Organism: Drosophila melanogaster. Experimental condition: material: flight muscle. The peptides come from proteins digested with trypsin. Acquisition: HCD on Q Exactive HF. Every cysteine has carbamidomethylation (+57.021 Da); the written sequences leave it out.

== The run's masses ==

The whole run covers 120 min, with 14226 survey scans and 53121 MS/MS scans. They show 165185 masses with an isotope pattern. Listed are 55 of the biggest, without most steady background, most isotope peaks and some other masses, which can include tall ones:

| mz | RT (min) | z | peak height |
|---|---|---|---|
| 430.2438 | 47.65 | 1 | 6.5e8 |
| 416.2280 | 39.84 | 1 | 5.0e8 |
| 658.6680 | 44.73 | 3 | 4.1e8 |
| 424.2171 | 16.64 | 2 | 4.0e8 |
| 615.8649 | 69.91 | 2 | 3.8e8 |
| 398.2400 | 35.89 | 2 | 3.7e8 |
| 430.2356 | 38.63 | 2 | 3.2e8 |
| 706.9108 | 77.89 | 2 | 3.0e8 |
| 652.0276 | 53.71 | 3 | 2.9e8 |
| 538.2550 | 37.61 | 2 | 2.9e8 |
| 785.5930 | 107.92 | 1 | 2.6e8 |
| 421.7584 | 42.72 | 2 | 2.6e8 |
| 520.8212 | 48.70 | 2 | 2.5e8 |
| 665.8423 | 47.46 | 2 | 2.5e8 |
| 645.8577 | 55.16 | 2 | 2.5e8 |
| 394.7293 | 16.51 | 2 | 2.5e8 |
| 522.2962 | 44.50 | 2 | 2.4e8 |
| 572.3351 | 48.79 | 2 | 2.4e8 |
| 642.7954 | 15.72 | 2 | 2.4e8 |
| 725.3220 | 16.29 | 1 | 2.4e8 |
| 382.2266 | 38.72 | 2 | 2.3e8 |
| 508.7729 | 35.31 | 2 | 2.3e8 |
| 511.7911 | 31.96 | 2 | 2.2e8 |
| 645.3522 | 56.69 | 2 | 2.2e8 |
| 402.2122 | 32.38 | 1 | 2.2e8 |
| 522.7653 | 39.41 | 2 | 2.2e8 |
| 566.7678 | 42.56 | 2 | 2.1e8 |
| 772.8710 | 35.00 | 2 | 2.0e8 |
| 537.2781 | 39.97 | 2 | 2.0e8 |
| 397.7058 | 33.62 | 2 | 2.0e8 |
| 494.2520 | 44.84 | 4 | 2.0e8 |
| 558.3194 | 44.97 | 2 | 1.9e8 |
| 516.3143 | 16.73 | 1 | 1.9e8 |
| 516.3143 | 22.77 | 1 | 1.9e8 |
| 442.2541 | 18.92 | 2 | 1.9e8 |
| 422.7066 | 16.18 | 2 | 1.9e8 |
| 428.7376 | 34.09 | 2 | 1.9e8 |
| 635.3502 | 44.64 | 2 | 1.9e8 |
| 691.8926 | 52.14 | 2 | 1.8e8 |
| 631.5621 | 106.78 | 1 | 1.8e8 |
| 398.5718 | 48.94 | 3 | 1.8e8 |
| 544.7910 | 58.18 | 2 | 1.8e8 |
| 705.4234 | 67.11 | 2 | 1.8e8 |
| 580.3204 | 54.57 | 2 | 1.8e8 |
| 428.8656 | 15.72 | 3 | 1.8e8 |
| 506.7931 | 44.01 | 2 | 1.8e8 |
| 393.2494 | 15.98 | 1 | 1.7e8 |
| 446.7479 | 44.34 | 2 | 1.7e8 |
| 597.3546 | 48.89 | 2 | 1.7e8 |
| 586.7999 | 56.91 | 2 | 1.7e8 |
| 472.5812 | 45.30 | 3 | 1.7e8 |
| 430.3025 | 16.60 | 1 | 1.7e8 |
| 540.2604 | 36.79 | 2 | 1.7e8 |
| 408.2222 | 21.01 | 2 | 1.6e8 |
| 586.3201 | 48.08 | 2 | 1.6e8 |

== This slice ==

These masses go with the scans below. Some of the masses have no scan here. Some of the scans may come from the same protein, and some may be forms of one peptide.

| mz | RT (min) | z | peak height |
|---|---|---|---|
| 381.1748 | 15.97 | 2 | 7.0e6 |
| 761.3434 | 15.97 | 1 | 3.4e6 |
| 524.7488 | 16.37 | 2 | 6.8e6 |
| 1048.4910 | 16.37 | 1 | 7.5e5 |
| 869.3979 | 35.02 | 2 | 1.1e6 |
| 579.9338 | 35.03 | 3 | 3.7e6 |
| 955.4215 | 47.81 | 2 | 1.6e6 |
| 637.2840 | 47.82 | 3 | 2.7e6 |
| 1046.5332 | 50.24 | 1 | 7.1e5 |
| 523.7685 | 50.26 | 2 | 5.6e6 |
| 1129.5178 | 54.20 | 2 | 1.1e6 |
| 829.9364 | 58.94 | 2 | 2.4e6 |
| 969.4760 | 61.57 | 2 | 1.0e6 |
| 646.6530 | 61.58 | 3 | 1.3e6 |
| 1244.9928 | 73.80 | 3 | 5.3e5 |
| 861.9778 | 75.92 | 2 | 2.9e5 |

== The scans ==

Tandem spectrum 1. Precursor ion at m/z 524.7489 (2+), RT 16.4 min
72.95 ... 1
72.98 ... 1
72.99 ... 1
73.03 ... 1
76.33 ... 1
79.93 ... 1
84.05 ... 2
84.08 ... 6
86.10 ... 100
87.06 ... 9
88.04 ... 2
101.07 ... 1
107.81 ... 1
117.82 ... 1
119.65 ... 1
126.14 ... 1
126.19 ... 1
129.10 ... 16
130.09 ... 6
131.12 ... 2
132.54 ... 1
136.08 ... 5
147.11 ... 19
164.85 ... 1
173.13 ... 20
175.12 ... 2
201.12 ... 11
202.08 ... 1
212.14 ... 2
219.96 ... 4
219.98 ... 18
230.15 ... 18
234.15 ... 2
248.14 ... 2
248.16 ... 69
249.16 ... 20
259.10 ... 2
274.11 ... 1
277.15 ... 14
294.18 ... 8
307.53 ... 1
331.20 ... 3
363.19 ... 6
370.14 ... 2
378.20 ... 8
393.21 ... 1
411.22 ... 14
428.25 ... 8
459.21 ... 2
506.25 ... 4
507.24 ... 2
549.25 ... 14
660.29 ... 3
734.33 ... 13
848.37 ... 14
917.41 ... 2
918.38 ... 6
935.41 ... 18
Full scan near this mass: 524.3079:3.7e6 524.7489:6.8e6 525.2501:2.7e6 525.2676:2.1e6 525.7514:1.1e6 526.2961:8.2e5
Putative peptide: ISNGQGEDTK, secure
Fragment assignments:
84.05	imm E-H2O
84.08	imm K-NH3
86.10	imm L/I
87.06	imm N
88.04	imm D
101.07	imm Q
129.10	y1-H2O
130.09	y1-NH3
147.11	y1
173.13	a2
201.12	b2
202.08	int SN
230.15	y2-H2O
248.16	y2
259.10	int SNG
363.19	y3
549.25	y5
660.29	y6-NH3
734.33	y7
848.37	y8
918.38	y9-NH3
935.41	y9

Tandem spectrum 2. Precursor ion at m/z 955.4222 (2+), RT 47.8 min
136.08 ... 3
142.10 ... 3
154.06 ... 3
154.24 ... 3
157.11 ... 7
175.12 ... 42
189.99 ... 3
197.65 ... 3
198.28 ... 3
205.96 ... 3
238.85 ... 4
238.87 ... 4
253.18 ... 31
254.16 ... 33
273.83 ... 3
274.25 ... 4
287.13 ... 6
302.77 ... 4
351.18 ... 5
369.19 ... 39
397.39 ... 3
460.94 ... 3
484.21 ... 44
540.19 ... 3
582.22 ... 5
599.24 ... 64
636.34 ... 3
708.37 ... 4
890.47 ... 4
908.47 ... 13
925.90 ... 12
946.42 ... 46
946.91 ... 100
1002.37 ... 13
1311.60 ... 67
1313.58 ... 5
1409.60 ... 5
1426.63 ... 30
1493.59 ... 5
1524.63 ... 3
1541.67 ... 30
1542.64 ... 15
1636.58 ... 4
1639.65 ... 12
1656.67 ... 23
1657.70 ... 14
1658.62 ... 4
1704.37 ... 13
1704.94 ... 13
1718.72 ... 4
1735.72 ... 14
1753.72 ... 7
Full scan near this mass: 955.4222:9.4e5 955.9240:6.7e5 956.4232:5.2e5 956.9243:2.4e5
Putative peptide: RPDDDGGCEISGYALER, secure
Fragment assignments:
136.08	imm Y
157.11	y1-H2O
175.12	y1
254.16	b2
287.13	y2-NH3
351.18	b3-H2O
369.19	b3
484.21	b4
599.24	b5
708.37	y6
890.47	y8-H2O
908.47	y8
946.42	p-H2O++
946.91	p-NH3++
1311.60	y12
1409.60	y13-NH3
1426.63	y13
1493.59	b14
1524.63	y14-NH3
1541.67	y14
1639.65	y15-NH3
1656.67	y15
1735.72	b16
1753.72	y16

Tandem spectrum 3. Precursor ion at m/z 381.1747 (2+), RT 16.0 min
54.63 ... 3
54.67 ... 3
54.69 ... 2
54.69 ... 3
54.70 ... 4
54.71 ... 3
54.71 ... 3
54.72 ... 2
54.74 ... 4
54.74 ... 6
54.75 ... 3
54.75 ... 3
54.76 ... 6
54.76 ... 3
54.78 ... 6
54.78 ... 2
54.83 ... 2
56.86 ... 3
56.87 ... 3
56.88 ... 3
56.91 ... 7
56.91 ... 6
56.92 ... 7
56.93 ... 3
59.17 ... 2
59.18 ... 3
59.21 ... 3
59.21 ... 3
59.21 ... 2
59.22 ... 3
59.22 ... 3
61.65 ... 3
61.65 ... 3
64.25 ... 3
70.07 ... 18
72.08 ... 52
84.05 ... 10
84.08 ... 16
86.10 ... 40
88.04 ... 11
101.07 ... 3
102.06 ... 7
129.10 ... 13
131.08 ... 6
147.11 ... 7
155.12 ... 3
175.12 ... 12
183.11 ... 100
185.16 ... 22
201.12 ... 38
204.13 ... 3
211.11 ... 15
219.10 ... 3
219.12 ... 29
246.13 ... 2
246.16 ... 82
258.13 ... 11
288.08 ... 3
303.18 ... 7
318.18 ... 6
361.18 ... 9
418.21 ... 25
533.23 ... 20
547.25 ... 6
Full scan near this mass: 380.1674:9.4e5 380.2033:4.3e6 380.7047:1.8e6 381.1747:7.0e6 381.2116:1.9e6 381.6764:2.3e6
Putative peptide: EVDGDAR, secure
Fragment assignments:
72.08	imm V
84.05	imm E-H2O
88.04	imm D
102.06	a1
175.12	y1
201.12	a2
211.11	b2-H2O
246.16	y2
288.08	int DGD
361.18	y3
418.21	y4
533.23	y5

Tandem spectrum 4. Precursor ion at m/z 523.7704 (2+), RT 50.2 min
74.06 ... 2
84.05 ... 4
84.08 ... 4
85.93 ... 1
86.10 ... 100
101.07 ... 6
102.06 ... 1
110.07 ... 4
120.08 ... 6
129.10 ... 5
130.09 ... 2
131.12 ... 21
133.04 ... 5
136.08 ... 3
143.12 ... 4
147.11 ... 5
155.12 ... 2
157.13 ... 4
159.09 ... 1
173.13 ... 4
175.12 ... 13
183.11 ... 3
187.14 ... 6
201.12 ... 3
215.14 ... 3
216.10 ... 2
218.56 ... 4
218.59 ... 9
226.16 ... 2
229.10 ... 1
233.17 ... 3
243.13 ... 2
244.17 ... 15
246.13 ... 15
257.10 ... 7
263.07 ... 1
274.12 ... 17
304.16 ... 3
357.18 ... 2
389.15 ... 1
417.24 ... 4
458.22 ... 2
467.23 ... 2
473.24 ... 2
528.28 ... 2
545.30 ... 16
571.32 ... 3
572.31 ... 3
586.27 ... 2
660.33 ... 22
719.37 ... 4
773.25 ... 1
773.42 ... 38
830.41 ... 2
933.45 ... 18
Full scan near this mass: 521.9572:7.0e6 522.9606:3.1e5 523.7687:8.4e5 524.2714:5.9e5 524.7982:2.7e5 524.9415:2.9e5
Putative peptide: ICLDQLER, secure
Fragment assignments:
84.05	imm E-H2O
86.10	imm L/I
101.07	imm Q
102.06	imm E
133.04	imm C(cam)
175.12	y1
215.14	int LE-CO
243.13	int LE
246.13	a2
274.12	b2
304.16	y2
357.18	int LDQ
389.15	int CLD
417.24	y3
458.22	y7-H2O++
467.23	y7++
528.28	y4-NH3
545.30	y4
660.33	y5
773.42	y6
933.45	y7

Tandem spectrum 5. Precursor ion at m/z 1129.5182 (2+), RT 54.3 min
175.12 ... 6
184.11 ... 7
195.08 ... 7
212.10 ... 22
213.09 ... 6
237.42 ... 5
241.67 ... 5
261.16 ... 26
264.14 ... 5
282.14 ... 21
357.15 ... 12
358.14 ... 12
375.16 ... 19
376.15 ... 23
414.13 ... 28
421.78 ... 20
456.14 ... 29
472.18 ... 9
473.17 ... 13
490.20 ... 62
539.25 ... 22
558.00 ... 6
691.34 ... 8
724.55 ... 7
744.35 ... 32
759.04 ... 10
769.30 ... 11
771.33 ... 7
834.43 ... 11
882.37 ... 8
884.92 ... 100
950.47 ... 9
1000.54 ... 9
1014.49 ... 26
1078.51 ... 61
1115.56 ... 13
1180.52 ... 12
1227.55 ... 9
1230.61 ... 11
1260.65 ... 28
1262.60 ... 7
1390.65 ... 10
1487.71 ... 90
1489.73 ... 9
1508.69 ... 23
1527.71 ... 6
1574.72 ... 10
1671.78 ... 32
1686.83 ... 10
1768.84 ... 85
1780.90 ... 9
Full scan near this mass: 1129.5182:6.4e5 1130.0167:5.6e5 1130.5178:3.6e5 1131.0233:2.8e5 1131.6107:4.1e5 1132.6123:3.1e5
Putative peptide: NPYDPPSPPSQPVIDDYDNK, secure
Fragment assignments:
184.11	a2
195.08	b2-NH3
212.10	b2
213.09	int DP
261.16	y2
264.14	int PPS-H2O
282.14	int PPS
357.15	b3-H2O
358.14	b3-NH3
375.16	b3
376.15	int PYD
472.18	b4-H2O
473.17	b4-NH3
490.20	b4
539.25	y4
744.35	y13++
769.30	y6
771.33	b7
882.37	y7
884.92	y16++
1078.51	y9
1180.52	b11
1390.65	y12
1487.71	y13
1489.73	b14
1574.72	y14
1671.78	y15
1768.84	y16

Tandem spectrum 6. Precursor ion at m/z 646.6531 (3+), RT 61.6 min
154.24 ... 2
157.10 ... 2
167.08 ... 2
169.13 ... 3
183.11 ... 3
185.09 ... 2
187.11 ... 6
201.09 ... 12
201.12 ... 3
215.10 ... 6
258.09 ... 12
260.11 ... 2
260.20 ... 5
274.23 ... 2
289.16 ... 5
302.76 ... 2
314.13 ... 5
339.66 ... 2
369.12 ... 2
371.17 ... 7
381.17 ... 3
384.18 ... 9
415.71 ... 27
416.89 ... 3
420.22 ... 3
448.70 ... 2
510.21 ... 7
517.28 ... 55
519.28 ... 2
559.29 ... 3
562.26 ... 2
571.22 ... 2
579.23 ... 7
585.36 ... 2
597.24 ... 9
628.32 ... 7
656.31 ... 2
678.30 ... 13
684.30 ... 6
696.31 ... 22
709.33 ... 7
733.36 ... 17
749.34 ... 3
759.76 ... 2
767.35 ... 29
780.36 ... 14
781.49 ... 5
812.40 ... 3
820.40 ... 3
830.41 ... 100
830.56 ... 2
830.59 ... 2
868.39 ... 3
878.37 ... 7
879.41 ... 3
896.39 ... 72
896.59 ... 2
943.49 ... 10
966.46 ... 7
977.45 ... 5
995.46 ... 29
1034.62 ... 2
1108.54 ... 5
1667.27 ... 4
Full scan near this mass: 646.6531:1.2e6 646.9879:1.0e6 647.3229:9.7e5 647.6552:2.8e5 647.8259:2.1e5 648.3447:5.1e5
Putative peptide: HGWESVAEVLPSEPCLK, secure
Fragment assignments:
157.10	int PS-CO
167.08	int PS-H2O
185.09	int PS
187.11	int SV
201.09	int AE
258.09	int PC
260.20	y2
314.13	int PSE
339.66	b6-H2O++
371.17	int PCL
381.17	b3
384.18	b7++
415.71	y7++
420.22	y3
448.70	b8++
510.21	b4
517.28	y4
571.22	int PSEPC
579.23	b5-H2O
597.24	b5
628.32	y5-H2O
678.30	b6-H2O
684.30	int PSEPCL
696.31	b6
733.36	y6
749.34	b7-H2O
767.35	b7
812.40	y7-H2O
830.41	y7
868.39	a8
878.37	b8-H2O
896.39	b8
943.49	y8
977.45	b9-H2O
995.46	b9
1108.54	b10

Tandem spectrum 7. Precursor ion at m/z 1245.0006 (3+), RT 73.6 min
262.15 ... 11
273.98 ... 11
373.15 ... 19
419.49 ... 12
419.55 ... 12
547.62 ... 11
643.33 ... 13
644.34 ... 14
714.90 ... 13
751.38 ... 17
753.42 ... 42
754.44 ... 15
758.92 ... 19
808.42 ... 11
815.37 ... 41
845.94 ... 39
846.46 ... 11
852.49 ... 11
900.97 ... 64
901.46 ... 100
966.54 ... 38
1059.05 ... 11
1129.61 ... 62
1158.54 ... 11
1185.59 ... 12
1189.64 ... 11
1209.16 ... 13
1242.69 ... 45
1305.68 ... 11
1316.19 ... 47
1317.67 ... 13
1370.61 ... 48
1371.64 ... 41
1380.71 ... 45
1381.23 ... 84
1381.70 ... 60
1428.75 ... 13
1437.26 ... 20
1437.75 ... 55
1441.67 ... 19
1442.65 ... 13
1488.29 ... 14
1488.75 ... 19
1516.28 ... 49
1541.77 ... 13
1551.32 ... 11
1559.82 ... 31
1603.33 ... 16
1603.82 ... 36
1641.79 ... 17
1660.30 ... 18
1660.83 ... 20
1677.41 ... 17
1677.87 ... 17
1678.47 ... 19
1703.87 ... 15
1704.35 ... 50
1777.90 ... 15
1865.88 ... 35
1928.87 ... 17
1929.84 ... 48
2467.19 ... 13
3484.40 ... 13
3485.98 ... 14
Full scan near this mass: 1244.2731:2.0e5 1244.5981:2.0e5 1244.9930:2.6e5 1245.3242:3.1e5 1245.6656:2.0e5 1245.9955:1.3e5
Putative peptide: LVLSN(deam)SSGTIESEAQVVVLDRPLPPGGPFEPEEIR, uncertain; else LVLSNSSGTIESEAQVVVLDRPLPPGGPFEPEEIR as its M+1 isotope, outside chance
Fragment assignments, taking the likeliest candidate:
643.33	y5
845.94	y15++
1059.05	y19++
1316.19	y24++
1371.64	b14-H2O
1380.71	y25++
1428.75	y26-NH3++
1437.26	y26++
1437.75	y13
1516.28	y28++
1551.32	y29-NH3++
1559.82	y29++
1603.33	y30++
1660.83	y31++
1704.35	y32++

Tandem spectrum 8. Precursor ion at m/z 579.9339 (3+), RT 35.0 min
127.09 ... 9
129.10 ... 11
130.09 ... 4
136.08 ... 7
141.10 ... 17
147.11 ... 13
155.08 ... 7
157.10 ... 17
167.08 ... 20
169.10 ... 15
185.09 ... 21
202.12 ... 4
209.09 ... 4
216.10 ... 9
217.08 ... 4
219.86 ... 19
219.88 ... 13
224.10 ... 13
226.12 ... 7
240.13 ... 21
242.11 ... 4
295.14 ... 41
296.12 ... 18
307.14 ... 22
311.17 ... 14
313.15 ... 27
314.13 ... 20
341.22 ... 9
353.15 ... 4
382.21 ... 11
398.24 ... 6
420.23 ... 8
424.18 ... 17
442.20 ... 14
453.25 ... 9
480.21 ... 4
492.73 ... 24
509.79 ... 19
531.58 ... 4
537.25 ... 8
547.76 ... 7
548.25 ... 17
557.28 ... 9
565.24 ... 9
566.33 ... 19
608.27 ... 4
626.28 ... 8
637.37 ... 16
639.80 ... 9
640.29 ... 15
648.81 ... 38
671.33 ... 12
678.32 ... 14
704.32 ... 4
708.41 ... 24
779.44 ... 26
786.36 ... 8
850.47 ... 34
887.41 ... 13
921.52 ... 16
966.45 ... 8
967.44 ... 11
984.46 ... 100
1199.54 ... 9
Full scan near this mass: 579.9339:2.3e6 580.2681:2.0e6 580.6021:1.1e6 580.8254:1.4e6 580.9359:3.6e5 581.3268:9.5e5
Putative peptide: AGPSEPSQPTDNHLCK, secure
Fragment assignments:
127.09	int GP-CO
129.10	y1-H2O
130.09	y1-NH3
147.11	y1
155.08	int GP
157.10	int PS-CO
167.08	int PS-H2O
185.09	int PS
216.10	int SQ
217.08	int SE
224.10	int GPS-H2O
226.12	b3
242.11	int GPS
295.14	b4-H2O
307.14	y2
313.15	b4
314.13	int PSE
420.23	y3
424.18	b5-H2O
442.20	b5
492.73	y8++
537.25	y14+++
547.76	y9-H2O++
548.25	y9-NH3++
557.28	y4
608.27	b7-H2O
626.28	b7
639.80	y11-H2O++
640.29	y11-NH3++
648.81	y11++
671.33	y5
678.32	int PTDNHL
704.32	y12-H2O++
786.36	y6
887.41	y7
966.45	y8-H2O
967.44	y8-NH3
984.46	y8
1199.54	y10
Looks chimeric with: AAPAAAAAPAGPPK, charge 2, m/z 580.82; its peaks: b3 240.13, b4 311.17, y3 341.22, b5 382.21, y4 398.24, b6 453.25, y6 566.33, y7 637.37, y8 708.41, y9 779.44, y10 850.47, y11 921.52

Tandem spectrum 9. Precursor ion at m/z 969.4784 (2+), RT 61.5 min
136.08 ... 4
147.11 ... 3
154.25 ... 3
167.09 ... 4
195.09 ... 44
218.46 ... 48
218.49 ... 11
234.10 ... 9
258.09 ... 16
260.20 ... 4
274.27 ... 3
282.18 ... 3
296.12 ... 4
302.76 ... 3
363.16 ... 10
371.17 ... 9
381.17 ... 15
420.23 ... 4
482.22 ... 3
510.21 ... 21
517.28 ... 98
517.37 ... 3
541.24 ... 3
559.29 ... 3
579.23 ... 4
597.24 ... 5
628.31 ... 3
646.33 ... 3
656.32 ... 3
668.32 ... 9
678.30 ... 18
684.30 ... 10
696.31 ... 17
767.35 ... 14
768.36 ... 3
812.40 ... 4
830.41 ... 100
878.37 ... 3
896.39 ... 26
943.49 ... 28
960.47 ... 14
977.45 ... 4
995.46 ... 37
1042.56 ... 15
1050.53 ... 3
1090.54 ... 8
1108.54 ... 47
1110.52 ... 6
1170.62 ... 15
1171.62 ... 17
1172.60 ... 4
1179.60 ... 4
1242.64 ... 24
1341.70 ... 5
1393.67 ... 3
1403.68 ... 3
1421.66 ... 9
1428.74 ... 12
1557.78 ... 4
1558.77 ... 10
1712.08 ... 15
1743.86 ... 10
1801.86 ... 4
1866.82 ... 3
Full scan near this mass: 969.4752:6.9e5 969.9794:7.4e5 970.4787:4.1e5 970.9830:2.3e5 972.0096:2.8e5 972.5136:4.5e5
The same neutral mass as scan 6, at another charge and at about the same time. Shared peaks include scan 6's b8, b9, b10, y2, y3, y4, y7 and y8.
Putative peptide: HGWESVAEVLPSEPCLK, secure
Fragment assignments:
147.11	y1
167.09	a2
195.09	b2
258.09	int PC
260.20	y2
363.16	b3-H2O
371.17	int PCL
381.17	b3
420.23	y3
510.21	b4
517.28	y4
579.23	b5-H2O
597.24	b5
628.31	y5-H2O
668.32	a6
678.30	b6-H2O
684.30	int PSEPCL
696.31	b6
767.35	b7
812.40	y7-H2O
830.41	y7
896.39	b8
943.49	y8
960.47	p-H2O++
977.45	b9-H2O
995.46	b9
1042.56	y9
1090.54	b10-H2O
1108.54	b10
1242.64	y11
1393.67	a13
1421.66	b13
1428.74	y13
1557.78	y14
1743.86	y15

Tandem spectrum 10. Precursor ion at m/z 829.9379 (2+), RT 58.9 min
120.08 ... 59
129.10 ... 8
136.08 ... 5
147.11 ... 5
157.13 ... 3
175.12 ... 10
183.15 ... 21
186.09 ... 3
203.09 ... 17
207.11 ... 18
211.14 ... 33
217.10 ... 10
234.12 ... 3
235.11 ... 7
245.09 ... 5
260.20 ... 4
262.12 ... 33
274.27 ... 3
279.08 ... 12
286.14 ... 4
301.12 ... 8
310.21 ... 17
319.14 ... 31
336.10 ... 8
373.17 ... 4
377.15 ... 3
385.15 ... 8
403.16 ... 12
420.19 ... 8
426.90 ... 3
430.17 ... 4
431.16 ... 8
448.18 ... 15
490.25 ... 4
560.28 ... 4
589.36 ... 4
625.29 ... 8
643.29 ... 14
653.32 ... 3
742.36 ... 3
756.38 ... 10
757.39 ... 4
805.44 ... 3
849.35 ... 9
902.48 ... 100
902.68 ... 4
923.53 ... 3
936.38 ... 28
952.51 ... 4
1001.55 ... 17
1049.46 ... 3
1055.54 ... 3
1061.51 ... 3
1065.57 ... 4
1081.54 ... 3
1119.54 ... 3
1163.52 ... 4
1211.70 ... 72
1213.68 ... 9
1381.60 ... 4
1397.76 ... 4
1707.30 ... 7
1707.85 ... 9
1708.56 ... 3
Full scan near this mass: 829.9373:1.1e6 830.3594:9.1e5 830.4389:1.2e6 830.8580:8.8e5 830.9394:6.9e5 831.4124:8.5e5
Putative peptide: FNGEPIVPSESIEIK, secure
Fragment assignments:
120.08	imm F
129.10	y1-H2O
147.11	y1
183.15	int PI-CO
211.14	int PI
234.12	a2
245.09	b2-NH3
260.20	y2
262.12	b2
301.12	int NGE
310.21	int PIV
319.14	b3
420.19	a4
430.17	b4-H2O
431.16	b4-NH3
448.18	b4
589.36	y5
643.29	int PSESIE
757.39	b7
805.44	y7
902.48	y8
1001.55	y9
1211.70	y11
1397.76	y13

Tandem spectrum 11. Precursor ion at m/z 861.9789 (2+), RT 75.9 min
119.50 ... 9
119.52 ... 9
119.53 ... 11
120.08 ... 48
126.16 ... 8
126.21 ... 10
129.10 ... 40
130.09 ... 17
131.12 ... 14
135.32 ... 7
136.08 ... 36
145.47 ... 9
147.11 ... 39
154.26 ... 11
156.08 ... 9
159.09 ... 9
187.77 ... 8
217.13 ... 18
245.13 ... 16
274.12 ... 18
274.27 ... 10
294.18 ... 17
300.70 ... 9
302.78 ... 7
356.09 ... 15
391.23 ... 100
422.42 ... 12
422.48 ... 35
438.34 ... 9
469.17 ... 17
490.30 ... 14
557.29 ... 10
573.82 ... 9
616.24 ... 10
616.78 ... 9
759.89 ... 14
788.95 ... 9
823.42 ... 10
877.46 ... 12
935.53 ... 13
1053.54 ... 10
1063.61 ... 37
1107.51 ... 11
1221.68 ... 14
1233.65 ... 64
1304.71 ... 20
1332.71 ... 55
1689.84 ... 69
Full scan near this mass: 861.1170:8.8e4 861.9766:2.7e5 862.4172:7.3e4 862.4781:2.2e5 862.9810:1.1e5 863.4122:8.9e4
Putative peptide: FSGPISAPVLLEVPFK with a sodium ion in place of a proton (+21.982 Da); the site is not settled, uncertain
Fragment assignments:
120.08	imm F
129.10	y1-H2O
130.09	y1-NH3
147.11	y1
217.13	int PF-CO
245.13	int PF
274.12	b3-H2O
294.18	y2
391.23	y3
490.30	y4
1063.61	y9
1221.68	y11
1233.65	b12
1304.71	a13
1332.71	b13

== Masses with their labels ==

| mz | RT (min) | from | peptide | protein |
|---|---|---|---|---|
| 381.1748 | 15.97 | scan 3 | EVDGDAR | Bent, isoform I (L0MN91) |
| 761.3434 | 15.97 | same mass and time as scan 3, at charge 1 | EVDGDAR | Bent, isoform I (L0MN91) |
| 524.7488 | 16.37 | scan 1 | ISNGQGEDTK | Bent, isoform I (L0MN91) |
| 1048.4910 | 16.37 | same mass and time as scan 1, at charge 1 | ISNGQGEDTK | Bent, isoform I (L0MN91) |
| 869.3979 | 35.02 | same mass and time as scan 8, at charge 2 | AGPSEPSQPTDNHLCK | Bent, isoform I (L0MN91) |
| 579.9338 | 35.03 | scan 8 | AGPSEPSQPTDNHLCK | Bent, isoform I (L0MN91) |
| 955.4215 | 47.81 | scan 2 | RPDDDGGCEISGYALER | Bent, isoform I (L0MN91) |
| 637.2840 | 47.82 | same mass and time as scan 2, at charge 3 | RPDDDGGCEISGYALER | Bent, isoform I (L0MN91) |
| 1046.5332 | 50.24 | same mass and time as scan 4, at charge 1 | ICLDQLER | Bent, isoform I (L0MN91) |
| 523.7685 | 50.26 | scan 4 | ICLDQLER | Bent, isoform I (L0MN91) |
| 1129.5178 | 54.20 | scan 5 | NPYDPPSPPSQPVIDDYDNK | Bent, isoform I (L0MN91) |
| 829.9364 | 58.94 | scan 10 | FNGEPIVPSESIEIK | Bent, isoform I (L0MN91) |
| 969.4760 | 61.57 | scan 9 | HGWESVAEVLPSEPCLK | Bent, isoform I (L0MN91) |
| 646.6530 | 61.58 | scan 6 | HGWESVAEVLPSEPCLK | Bent, isoform I (L0MN91) |
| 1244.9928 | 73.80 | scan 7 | LVLSN(deam)SSGTIESEAQVVVLDRPLPPGGPFEPEEIR (uncertain) | Bent, isoform I (L0MN91) |
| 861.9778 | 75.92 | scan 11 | FSGPISAPVLLEVPFK plus a sodium ion in place of a proton (+21.982 Da), site not determined (only a guess) | Bent, isoform I (L0MN91), if the peptide is right |

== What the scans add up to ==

- Scans 1, 2, 3, 4, 5, 6, 7, 8, 9 and 10: 9 peptides of Bent, isoform I (bt, L0MN91). These scans cover residues 1880-1894, 2014-2023, 2078-2094, 2187-2193, 2285-2292, 2311-2345, 2355-2371, 2429-2448 and 2514-2529 of its 8866 residues. Scan 11 may belong here too.